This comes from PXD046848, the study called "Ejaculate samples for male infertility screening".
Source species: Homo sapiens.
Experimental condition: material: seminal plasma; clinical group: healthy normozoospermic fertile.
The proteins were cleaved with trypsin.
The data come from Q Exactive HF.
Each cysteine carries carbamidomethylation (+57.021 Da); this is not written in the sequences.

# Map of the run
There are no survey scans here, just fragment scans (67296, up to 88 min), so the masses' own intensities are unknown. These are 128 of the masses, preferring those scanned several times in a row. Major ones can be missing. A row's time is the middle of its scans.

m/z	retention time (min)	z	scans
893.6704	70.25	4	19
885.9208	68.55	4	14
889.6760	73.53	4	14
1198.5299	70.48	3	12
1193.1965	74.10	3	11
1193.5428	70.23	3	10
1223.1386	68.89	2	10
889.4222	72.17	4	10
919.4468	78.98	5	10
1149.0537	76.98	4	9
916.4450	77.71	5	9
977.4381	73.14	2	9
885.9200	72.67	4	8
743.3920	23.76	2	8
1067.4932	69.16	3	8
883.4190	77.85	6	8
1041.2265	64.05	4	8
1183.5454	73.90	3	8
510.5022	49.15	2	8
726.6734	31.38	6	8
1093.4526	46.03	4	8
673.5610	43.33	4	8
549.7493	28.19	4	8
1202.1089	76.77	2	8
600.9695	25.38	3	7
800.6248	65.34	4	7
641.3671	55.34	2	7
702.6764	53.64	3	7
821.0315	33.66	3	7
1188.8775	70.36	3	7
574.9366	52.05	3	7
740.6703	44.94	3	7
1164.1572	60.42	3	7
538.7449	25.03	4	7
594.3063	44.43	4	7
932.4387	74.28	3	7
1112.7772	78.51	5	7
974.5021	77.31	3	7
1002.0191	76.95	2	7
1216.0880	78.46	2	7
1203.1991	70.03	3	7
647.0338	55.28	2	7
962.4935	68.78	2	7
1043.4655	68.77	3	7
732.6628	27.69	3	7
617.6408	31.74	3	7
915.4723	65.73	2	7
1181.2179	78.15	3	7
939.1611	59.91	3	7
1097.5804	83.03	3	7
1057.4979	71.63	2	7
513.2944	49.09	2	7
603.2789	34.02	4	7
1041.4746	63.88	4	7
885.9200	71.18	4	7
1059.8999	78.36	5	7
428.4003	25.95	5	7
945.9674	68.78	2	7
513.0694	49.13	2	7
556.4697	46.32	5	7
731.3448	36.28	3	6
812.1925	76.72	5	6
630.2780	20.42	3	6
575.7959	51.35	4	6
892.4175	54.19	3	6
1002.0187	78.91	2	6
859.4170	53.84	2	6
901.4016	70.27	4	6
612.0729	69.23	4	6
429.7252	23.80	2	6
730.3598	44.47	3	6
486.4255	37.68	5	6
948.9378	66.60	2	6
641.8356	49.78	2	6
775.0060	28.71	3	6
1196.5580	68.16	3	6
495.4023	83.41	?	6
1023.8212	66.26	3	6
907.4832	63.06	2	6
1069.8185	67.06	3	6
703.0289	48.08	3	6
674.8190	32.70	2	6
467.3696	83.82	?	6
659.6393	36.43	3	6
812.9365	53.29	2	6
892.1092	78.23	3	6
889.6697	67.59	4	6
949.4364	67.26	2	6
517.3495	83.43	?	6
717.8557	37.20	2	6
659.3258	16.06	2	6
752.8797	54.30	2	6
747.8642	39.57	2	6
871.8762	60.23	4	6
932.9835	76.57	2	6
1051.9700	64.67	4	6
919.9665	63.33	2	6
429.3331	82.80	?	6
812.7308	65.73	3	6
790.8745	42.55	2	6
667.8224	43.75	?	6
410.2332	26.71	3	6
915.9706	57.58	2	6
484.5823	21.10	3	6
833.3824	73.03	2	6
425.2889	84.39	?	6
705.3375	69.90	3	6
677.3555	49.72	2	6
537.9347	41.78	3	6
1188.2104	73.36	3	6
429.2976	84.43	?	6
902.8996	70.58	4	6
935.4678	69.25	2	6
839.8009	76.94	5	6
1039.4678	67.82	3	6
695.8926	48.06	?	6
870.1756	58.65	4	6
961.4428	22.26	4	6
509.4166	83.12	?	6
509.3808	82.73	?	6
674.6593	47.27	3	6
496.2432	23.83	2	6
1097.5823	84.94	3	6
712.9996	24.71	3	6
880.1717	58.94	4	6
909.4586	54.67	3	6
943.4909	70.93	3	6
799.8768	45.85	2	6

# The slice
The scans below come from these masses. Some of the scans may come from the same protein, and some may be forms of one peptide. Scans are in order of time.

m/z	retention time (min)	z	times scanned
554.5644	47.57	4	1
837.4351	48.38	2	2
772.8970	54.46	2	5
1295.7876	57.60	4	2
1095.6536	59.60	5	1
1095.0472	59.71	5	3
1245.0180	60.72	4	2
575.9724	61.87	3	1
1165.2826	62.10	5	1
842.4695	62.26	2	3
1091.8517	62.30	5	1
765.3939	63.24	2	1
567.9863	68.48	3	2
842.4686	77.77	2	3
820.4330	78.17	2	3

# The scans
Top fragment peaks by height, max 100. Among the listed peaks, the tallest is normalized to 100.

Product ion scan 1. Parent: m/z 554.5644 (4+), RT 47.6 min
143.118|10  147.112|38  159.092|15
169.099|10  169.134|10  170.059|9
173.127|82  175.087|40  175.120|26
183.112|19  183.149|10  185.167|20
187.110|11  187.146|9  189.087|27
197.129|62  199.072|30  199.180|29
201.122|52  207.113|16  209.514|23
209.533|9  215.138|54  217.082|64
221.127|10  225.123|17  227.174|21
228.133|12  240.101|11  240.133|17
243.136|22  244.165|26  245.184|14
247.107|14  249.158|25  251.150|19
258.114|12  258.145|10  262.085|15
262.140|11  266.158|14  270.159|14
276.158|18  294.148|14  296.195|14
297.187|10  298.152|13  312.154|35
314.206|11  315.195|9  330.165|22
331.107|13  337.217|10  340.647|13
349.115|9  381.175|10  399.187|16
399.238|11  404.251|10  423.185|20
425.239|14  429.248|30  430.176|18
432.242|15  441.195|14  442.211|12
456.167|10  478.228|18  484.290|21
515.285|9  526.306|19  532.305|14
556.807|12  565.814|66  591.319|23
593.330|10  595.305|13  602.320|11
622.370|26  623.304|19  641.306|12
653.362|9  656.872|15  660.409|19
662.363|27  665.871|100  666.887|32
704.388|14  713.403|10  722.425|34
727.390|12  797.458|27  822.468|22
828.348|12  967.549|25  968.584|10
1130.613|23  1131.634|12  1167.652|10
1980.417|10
Match: ELSELSLLSLYGIHKQKEK - 0.99
Fragment matches:
y11 2+	665.871
y9 2+	565.814
a2	215.138
y1	147.112
b3-H2O	312.154
y12 2+	722.425
y6	797.458
y10 2+	622.370
y8	967.549
y9	1130.613
b3	330.165
y14 2+	822.468
b2	243.136
y8 2+	484.290
y5	660.409
y2	276.158
b2-H2O	225.123
y11-H2O 2+	656.872
int LSL-H2O	296.195
y4	532.305
b4-H2O	441.195
y9-H2O 2+	556.807
b6-H2O	641.306
int LSL	314.206
y6 2+	399.238
y12-H2O 2+	713.403
y2-H2O	258.145
y3	404.251
y4-NH3	515.285

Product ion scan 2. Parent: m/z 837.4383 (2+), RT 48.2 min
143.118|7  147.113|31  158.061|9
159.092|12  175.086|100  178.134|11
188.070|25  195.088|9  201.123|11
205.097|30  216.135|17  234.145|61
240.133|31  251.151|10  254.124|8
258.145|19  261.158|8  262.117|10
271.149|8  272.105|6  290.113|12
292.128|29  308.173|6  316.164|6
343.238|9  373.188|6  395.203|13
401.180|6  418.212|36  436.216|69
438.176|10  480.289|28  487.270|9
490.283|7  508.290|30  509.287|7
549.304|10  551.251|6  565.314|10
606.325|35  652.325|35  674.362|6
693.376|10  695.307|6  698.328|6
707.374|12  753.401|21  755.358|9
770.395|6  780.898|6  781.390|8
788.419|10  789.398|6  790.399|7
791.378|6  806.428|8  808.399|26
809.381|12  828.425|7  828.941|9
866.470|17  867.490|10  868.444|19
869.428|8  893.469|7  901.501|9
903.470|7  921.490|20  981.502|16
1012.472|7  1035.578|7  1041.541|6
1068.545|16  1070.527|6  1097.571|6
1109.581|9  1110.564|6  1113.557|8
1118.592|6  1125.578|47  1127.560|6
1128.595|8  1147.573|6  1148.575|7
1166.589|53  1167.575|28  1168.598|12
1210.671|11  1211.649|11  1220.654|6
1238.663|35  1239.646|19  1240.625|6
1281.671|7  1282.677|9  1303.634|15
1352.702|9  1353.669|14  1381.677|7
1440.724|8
Match: LSGLHGQDLFGIW[Oxidation]SK - 0.90
Fragment matches:
y3	436.216
y2	234.145
y10	1166.589
b11	1125.578
y3-H2O	418.212
y11 2+	652.325
b12	1238.663
y5	606.325
y1	147.113
b3-H2O	240.133
int FG	205.097
b5	508.290
b8	808.399
y6	753.401
b9	921.490
b3	258.145
y7	866.470
y2-H2O	216.135
y8	981.502
b10	1068.545
y11	1303.634
int SGLH	395.203
immonium W	159.092
int W[Oxidation]S	290.113
b2	201.123
int W[Oxidation]S-CO	262.117
int LH	251.151
b6	565.314
int HGQD	438.176
y4	549.304
b7	693.376
y9	1109.581
int HG	195.088
int LF	261.158
b13	1440.724
b8-H2O	790.399
b9-H2O	903.470
parent-H2O 2+	828.425
y10-H2O	1148.575
b5-H2O	490.283
int IW[Oxidation]	316.164
int GLH	308.173
b8-NH3	791.378
y14 2+	780.898
int GIW[Oxidation]	373.188
b12-H2O	1220.654
a11	1097.571
int W[Oxidation]S-H2O	272.105

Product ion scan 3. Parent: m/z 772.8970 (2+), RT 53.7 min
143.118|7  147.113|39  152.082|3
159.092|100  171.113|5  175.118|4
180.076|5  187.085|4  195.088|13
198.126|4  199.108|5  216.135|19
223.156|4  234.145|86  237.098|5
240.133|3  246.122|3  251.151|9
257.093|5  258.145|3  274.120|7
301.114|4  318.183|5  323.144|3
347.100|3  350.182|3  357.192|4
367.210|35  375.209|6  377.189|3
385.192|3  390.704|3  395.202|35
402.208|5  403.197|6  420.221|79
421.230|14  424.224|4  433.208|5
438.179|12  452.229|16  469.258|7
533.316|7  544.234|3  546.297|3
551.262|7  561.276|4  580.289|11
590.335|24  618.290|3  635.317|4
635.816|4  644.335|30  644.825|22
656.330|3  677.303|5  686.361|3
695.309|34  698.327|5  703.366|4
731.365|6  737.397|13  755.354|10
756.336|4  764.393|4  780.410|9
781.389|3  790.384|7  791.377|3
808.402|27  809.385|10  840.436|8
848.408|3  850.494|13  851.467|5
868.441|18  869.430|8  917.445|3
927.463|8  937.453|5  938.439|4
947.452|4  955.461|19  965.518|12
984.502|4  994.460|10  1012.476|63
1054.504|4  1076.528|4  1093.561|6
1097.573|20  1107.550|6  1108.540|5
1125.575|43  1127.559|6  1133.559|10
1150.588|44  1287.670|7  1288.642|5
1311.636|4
Compared with scan 2, this peptide measures about 129.08 Da lighter. Recurring here: that scan's y1 and y2. Moved by the same mass: scan 2's b13 to 1311.636 (b12 here), y4 to 420.221 (y3 here), y7 to 737.397 (y6 here).
Match: SGLHGQDLFGIWSK - 0.99
Fragment matches:
immonium W	159.092
y2	234.145
y3	420.221
b10	1012.476
y10	1150.588
b11	1125.575
y1	147.113
a4	367.210
b4	395.202
b7	695.309
y11 2+	644.335
b8	808.402
y5	590.335
a11	1097.573
b9	955.461
y2-H2O	216.135
b5	452.229
y7	850.494
int HG	195.088
y6	737.397
y8	965.518
b6	580.289
b10-H2O	994.460
y10-NH3	1133.559
int LH	251.151
a9	927.463
y4	533.316
y11	1287.670
int WS	274.120
b8-H2O	790.384
int GL-CO	143.118
y3-NH3	403.197
b11-H2O	1107.550
y9	1093.561
y3-H2O	402.208
b9-H2O	937.453
b11-NH3	1108.540
int GL	171.113
int DLFG	433.208
int LFG	318.183
b7-H2O	677.303
int LH-CO	223.156
y9-NH3	1076.528
b12	1311.636
parent-NH3 2+	764.393
y11-NH3 2+	635.816
int GIW	357.192
b9-NH3	938.439
int GQD	301.114
y11-H2O 2+	635.317
b3-H2O	240.133
b8-NH3	791.377
int WS-CO	246.122
b12 2+	656.330
b3	258.145
b4-H2O	377.189
int HGQ	323.144

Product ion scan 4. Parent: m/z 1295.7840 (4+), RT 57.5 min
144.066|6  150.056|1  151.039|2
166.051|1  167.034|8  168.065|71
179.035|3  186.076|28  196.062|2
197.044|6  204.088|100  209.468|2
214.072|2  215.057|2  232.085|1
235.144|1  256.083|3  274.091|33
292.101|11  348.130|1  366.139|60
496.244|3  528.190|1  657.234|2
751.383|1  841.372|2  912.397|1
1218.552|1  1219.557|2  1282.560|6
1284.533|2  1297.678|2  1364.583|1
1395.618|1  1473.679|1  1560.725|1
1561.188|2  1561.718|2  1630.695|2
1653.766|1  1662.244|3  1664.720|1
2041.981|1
Match: not identified

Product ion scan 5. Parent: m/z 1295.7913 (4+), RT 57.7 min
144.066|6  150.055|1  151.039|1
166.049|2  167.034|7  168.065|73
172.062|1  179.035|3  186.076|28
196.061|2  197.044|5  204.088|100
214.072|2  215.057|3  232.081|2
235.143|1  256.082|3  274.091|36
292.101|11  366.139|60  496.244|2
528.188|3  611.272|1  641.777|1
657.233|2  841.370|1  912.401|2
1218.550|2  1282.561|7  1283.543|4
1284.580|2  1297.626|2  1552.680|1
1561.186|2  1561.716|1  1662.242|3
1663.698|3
Match: not identified

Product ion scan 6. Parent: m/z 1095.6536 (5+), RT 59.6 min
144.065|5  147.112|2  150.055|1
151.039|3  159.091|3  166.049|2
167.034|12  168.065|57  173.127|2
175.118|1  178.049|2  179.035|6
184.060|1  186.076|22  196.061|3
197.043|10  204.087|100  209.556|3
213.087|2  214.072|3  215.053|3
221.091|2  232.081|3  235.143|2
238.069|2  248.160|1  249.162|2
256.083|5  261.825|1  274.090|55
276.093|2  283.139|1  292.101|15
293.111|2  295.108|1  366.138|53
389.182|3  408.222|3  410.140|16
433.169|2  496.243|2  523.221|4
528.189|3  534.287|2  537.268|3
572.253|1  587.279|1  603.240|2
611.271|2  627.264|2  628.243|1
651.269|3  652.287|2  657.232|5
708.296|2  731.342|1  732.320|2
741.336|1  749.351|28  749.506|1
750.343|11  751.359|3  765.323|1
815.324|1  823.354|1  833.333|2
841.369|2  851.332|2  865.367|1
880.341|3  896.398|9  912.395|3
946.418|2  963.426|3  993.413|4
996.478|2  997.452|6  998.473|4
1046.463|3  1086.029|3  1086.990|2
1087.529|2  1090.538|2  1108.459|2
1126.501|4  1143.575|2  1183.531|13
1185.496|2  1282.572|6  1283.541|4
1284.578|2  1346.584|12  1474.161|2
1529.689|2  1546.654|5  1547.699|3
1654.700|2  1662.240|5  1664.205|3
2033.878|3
Match: VYDPLYCESVHNFTLPSWATEDTM[Oxidation]TK plus an N-glycan near 2353 Da; its composition is open, taking the precursor as the M+1 isotope peak - 0.90
Fragment matches:
ox HexNAc	204.087
ox HexNAc-2H2O	168.065
ox HexHexNAc	366.138
ox HexNAc-H2O	186.076
y17 2+	997.452
y11	1282.572
ox HexNAc fragment	144.065
Y1 2+	1662.240
ox Hex2HexNAc	528.189
Y4 4+	963.426
immonium W	159.091
y8	912.395
b6	751.359
y10	1185.496
y7	841.369
y4	496.243
a2	235.143
y5	611.271
y1	147.112
int DP	213.087
y2	248.160
y7-H2O	823.354

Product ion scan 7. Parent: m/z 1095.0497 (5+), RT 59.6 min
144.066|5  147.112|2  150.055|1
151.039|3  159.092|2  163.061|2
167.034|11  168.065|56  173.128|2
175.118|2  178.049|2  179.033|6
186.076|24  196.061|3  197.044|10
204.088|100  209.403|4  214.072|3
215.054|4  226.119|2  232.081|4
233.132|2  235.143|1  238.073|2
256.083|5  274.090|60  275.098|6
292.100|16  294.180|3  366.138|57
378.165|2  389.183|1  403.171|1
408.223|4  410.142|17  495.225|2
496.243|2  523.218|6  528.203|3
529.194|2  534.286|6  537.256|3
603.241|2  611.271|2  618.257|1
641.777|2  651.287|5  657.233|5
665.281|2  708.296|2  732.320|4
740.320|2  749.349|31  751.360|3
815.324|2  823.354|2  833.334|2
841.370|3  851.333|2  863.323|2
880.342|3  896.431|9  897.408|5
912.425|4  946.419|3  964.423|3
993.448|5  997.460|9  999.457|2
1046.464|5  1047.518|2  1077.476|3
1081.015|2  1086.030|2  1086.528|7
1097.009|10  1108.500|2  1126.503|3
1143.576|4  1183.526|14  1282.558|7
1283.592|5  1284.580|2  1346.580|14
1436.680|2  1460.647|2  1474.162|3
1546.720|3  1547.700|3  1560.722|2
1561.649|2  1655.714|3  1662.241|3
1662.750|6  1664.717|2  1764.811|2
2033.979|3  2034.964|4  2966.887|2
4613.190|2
Match: VYDPLYCESVHNFTLPSWATEDTM[Oxidation]TK carrying about 2351 Da of N-glycan of unsettled composition - 0.90
Fragment matches:
ox HexNAc	204.088
ox HexHexNAc	366.138
ox HexNAc-2H2O	168.065
ox HexNAc-H2O	186.076
y19-NH3 2+	1097.009
y17 2+	997.460
y11	1282.558
Y1 2+ isotope	1662.750
ox HexNAc fragment	144.066
y7	841.370
b6	751.360
ox Hex2HexNAc	528.203
Y1 2+	1662.241
y11 2+	641.777
Y0 2+	1560.722
y6	740.320
y4	496.243
immonium W	159.092
y1	147.112
y5	611.271
Y1 3+	1108.500
y7-H2O	823.354
b3	378.165
a2	235.143

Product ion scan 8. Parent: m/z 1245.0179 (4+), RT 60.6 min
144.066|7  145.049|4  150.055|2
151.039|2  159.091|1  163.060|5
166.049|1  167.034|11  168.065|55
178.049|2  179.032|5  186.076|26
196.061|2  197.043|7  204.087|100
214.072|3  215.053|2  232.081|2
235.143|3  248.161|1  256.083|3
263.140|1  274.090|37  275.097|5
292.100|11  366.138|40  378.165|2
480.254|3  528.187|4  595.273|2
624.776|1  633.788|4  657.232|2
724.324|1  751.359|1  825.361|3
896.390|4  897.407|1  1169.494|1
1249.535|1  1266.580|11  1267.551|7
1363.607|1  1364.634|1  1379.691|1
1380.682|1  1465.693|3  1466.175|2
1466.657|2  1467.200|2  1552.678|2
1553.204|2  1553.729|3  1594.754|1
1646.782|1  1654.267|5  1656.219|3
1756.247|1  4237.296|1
Match: VYDPLYCESVHN[Glycan:HexNAc3Hex6NeuAc1]FTLPSWATEDTMTK - 0.90
Fragment matches:
ox HexNAc	204.087
ox HexNAc-2H2O	168.065
ox HexHexNAc	366.138
ox NeuAc-H2O	274.090
ox HexNAc-H2O	186.076
ox NeuAc	292.100
y11	1266.580
ox HexNAc fragment	144.066
Y1 2+	1654.267
y8	896.390
y11 2+	633.788
ox Hex2HexNAc	528.187
y7	825.361
a2	235.143
y4	480.254
Y0 2+	1552.678
b3	378.165
y5	595.273
ox HexHexNAcNeuAc	657.232
b6	751.359
b2	263.140
y11-NH3	1249.535
y6	724.324
y2	248.161
y10	1169.494
y11-H2O 2+	624.776
immonium W	159.091
b11	1363.607

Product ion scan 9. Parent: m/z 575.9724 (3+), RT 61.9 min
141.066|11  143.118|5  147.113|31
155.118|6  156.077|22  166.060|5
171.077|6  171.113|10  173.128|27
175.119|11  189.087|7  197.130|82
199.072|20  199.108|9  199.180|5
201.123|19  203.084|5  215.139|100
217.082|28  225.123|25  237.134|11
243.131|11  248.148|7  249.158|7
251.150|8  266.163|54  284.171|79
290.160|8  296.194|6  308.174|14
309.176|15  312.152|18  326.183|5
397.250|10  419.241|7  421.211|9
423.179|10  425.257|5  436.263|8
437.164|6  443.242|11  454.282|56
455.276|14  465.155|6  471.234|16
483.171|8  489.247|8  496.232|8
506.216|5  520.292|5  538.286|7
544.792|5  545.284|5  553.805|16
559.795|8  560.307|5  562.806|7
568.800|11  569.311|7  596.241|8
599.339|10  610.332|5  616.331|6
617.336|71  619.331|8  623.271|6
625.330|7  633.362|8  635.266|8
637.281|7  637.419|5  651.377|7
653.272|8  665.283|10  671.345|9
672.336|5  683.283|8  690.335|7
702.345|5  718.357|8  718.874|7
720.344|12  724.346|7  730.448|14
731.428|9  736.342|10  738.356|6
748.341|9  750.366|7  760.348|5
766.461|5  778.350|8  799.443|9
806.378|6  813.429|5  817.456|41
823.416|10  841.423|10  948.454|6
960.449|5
Match: ELSELSLLSLYGIHK + an aluminium ion in place of three protons (+23.958 Da) (site open) - 0.90
Fragment matches:
a2	215.139
y2	284.171
y5	617.336
y4	454.282
y2-H2O	266.163
y7	817.456
y1	147.113
b2-H2O	225.123
b3-H2O	312.152
int YGIH	471.234
y5 2+	309.176
int GIH	308.174
b2	243.131
y3	397.250
b6-H2O	665.283
int SLYG	421.211
y7-H2O	799.443
b4	483.171
b7-H2O	778.350
b5	596.241
b6	683.283
y4-H2O	436.263
b4-H2O	465.155

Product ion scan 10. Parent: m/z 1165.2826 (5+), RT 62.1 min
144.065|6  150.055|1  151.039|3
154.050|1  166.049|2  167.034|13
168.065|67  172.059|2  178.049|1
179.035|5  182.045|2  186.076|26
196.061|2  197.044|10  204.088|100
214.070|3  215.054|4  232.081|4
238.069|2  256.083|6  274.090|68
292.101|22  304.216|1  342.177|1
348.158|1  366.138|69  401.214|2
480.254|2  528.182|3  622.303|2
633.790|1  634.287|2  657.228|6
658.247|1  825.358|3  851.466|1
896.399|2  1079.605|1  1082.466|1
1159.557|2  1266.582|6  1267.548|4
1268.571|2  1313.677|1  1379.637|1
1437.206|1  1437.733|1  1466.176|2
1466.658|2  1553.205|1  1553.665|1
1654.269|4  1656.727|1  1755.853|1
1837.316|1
Match: none found

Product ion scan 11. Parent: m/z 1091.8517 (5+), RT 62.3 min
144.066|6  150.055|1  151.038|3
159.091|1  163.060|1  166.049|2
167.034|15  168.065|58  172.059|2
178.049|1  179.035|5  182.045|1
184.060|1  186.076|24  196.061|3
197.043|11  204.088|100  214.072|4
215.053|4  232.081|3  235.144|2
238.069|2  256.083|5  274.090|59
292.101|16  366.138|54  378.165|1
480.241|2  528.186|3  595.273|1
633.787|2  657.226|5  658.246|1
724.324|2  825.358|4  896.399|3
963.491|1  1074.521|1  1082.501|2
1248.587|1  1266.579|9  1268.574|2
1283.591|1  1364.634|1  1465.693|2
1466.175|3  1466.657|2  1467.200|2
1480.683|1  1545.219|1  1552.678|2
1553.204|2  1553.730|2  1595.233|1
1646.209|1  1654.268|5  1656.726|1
Match: VYDPLYCESVHNFTLPSWATEDTMTK plus an N-glycan near 2351 Da; its composition is open - 0.90
Fragment matches:
ox HexNAc	204.088
ox HexNAc-2H2O	168.065
ox HexHexNAc	366.138
ox HexNAc-H2O	186.076
y11	1266.579
ox HexNAc fragment	144.066
Y1 2+	1654.268
y7	825.358
ox Hex2HexNAc	528.186
y8	896.399
y4	480.241
y11 2+	633.787
a2	235.144
y9	1082.501
Y0 2+	1552.678
y6	724.324
y5	595.273
b3	378.165
immonium W	159.091
y13	1480.683

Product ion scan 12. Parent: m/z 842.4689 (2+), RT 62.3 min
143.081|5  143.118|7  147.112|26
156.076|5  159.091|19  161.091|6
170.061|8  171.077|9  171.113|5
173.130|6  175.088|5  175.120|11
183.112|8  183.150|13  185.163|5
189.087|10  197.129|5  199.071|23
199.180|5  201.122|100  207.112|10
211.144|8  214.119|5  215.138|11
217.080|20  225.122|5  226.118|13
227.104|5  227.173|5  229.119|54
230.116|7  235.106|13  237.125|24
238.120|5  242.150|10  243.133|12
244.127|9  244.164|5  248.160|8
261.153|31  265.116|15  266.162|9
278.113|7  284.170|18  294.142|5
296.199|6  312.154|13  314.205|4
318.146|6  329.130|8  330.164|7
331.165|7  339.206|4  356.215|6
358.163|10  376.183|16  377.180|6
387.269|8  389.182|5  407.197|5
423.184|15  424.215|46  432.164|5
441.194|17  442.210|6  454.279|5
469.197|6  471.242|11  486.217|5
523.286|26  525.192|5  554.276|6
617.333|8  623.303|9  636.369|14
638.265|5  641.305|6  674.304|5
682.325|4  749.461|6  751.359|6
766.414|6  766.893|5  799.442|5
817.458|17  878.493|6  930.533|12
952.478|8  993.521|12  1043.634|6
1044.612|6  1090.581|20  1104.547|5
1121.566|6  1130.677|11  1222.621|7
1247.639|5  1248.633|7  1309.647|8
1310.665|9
Relative to scan 9, this peptide measures about 41.97 Da lighter. Shared peaks include that scan's b2, y1, y2, y4, y5 and y7. Moved by the same mass: scan 9's b4 to 441.194, b5 to 554.276, b6 to 641.305.
Match: ELSE[Dehydrated]LSLLSLYGIHK - 0.55; alternatively ELS[Dehydrated]ELSLLSLYGIHK - 0.20; alternatively E[Dehydrated]LSELSLLSLYGIHK - 0.05; alternatively ELSELS[Dehydrated]LLSLYGIHK - 0.05
The fragments leave the site open.
Fragment matches for the leading candidate:
y1	147.112
y2	284.170
b4	441.194
y7	817.458
b4-H2O	423.184
b3-H2O	312.154
y8	930.533
b2	243.133
a2	215.138
y10	1130.677
y2-H2O	266.162
b6-H2O	623.303
y5	617.333
b3	330.164
b5	554.276
y9	1043.634
b6	641.305
y4	454.279
y7-H2O	799.442
b2-H2O	225.122

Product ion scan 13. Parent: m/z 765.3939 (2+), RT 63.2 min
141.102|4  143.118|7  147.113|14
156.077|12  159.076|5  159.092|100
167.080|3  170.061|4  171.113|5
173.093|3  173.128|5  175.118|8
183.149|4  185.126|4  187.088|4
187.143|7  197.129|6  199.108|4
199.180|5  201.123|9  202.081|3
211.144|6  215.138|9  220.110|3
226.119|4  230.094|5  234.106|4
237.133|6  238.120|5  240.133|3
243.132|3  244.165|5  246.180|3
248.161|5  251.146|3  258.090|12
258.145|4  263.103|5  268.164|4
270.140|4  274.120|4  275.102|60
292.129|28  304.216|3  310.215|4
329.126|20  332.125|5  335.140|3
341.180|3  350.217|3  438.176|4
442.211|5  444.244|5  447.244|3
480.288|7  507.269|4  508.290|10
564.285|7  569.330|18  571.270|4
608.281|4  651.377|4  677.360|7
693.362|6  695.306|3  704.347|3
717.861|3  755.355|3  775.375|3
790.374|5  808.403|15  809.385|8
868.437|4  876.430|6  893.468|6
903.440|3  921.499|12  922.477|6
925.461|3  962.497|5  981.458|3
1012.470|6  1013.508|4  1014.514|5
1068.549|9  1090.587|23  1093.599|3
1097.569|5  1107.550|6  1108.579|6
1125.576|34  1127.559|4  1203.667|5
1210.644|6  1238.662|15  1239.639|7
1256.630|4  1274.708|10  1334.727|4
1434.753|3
Relative to scan 2, this peptide measures about 144.09 Da lighter. Shared peaks include that scan's b2, b3, b5, b7, b8, b10, b11 and b12. Shifted by that mass: that scan's y3 to 292.129 (y2 here).
Match: LSGLHGQDLFGIWS - 0.99
Fragment matches:
immonium W	159.092
b11	1125.576
y2	292.129
b8	808.403
b12	1238.662
b5	508.290
b10	1068.549
b2	201.123
b11-H2O	1107.550
b7	693.362
b8-H2O	790.374
a2	173.128
a11	1097.569
y2-H2O	274.120
b3	258.145
int HGQD	438.176
y10-H2O 2+	571.270
b3-H2O	240.133
b13-NH3 2+	704.347

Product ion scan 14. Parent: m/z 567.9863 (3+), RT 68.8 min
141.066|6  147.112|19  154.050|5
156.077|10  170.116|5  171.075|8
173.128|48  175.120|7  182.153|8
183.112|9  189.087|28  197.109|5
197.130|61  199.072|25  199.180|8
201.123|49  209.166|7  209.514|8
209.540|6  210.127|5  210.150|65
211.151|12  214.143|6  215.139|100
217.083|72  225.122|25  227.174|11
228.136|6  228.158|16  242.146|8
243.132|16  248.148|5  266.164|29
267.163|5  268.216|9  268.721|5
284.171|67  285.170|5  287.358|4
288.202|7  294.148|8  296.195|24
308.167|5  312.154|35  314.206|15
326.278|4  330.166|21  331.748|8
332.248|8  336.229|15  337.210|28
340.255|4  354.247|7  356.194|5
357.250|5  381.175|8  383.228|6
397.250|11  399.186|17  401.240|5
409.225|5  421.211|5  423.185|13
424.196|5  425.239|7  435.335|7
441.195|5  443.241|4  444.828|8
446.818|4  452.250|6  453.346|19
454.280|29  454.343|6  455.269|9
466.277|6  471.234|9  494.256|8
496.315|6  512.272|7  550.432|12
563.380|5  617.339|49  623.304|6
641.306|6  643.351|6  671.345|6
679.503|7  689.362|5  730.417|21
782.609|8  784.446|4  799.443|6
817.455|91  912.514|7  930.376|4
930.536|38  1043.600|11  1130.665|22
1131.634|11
Against scan 9, this peptide measures about 23.96 Da lighter. Shared peaks include scan 9's b2, y1, y2, y3, y4, y5 and y7.
Match: ELSELSLLSLYGIHK - 0.99
Fragment matches:
a2	215.139
y7	817.455
y2	284.171
y5	617.339
y8	930.536
b3-H2O	312.154
y4	454.280
b2-H2O	225.122
int LSL-H2O	296.195
y10	1130.665
y6	730.417
b3	330.166
y1	147.112
b2	243.132
int LSL	314.206
y3	397.250
int YGIH	471.234
y8-H2O	912.514
y7-H2O	799.443
b6-H2O	641.306
int SLLS	401.240
y7 2+	409.225
b4-H2O	441.195

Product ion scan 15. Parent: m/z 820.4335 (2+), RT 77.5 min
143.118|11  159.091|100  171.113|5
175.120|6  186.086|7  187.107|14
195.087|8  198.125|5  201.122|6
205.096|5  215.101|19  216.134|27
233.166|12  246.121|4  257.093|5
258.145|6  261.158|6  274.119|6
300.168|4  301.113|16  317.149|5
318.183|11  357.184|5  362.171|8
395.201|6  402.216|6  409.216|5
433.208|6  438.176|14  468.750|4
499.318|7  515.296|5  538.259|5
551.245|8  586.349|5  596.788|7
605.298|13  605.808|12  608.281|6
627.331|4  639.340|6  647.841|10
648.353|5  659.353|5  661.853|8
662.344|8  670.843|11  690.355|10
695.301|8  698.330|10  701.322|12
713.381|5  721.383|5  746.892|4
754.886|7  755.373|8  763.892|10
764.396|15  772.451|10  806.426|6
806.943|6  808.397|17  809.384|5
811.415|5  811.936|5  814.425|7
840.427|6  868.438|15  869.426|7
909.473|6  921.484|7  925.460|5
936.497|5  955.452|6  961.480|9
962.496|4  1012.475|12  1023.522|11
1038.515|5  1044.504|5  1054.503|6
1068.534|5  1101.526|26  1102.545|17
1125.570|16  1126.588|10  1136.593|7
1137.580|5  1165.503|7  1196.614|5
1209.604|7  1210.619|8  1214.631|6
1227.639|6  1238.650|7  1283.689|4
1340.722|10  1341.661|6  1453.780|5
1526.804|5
Match: no confident match

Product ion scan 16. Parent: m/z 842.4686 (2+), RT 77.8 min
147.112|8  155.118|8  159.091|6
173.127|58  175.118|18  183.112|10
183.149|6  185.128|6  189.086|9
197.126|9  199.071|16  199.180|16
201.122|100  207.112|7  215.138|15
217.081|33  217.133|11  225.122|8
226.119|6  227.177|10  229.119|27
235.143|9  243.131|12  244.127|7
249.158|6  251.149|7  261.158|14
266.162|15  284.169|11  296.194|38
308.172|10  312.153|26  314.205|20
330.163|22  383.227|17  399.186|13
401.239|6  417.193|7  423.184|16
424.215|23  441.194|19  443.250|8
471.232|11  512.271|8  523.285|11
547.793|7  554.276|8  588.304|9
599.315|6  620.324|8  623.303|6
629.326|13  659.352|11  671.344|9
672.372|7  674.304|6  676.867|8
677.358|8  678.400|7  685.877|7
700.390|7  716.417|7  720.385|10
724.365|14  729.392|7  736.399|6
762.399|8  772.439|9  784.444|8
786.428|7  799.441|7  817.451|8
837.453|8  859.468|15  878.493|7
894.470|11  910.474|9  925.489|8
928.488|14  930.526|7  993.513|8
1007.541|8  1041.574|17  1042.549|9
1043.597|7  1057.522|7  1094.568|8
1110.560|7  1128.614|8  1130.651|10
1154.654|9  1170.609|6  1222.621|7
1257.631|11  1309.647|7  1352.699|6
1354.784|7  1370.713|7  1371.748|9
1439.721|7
Compared with scan 14, this peptide measures about 18.01 Da lighter. Shared peaks include that scan's b2, b3, y1, y2, y7, y8 and y10.
Match: ELSE[Dehydrated]LSLLSLYGIHK - 0.85
Fragment matches:
b3-H2O	312.153
b3	330.163
b4	441.194
b4-H2O	423.184
a2	215.138
b2	243.131
y2	284.169
y10	1130.651
b2-H2O	225.122
y7	817.451
y1	147.112
b5	554.276
y7-H2O	799.441
y8	930.526
b6-H2O	623.303

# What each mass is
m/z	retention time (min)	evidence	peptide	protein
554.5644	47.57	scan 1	ELSELSLLSLYGIHKQKEK	ACP3
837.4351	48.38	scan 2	LSGLHGQDLFGIW[Oxidation]SK	ACP3
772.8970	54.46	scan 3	SGLHGQDLFGIWSK	ACP3
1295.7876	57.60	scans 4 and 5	no label	-
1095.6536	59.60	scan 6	VYDPLYCESVHNFTLPSWATEDTM[Oxidation]TK carrying about 2353 Da of N-glycan of unsettled composition, taking the precursor as the M+1 isotope peak	ACP3
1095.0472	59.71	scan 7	VYDPLYCESVHNFTLPSWATEDTM[Oxidation]TK carrying about 2351 Da of N-glycan of unsettled composition	ACP3
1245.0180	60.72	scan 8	VYDPLYCESVHN[Glycan:HexNAc3Hex6NeuAc1]FTLPSWATEDTMTK	ACP3
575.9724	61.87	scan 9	ELSELSLLSLYGIHK with an aluminium ion in place of three protons (+23.958 Da) (unlocalised)	ACP3
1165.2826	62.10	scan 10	no label	-
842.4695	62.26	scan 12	ELSE[Dehydrated]LSLLSLYGIHK (site uncertain)	ACP3
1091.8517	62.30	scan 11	VYDPLYCESVHNFTLPSWATEDTMTK, glycosylated (about 2351 Da of glycan, composition uncertain)	ACP3
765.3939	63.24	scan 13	LSGLHGQDLFGIWS	ACP3
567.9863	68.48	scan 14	ELSELSLLSLYGIHK	ACP3
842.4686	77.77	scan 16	ELSE[Dehydrated]LSLLSLYGIHK	ACP3
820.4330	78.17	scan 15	no label	-

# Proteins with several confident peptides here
- Scans 1, 2, 3, 6, 7, 8, 9, 11, 12, 13, 14 and 16: 6 peptides of Prostatic acid phosphatase (ACP3, P15309). These scans cover residues 194-234 and 237-255 of its 386 residues.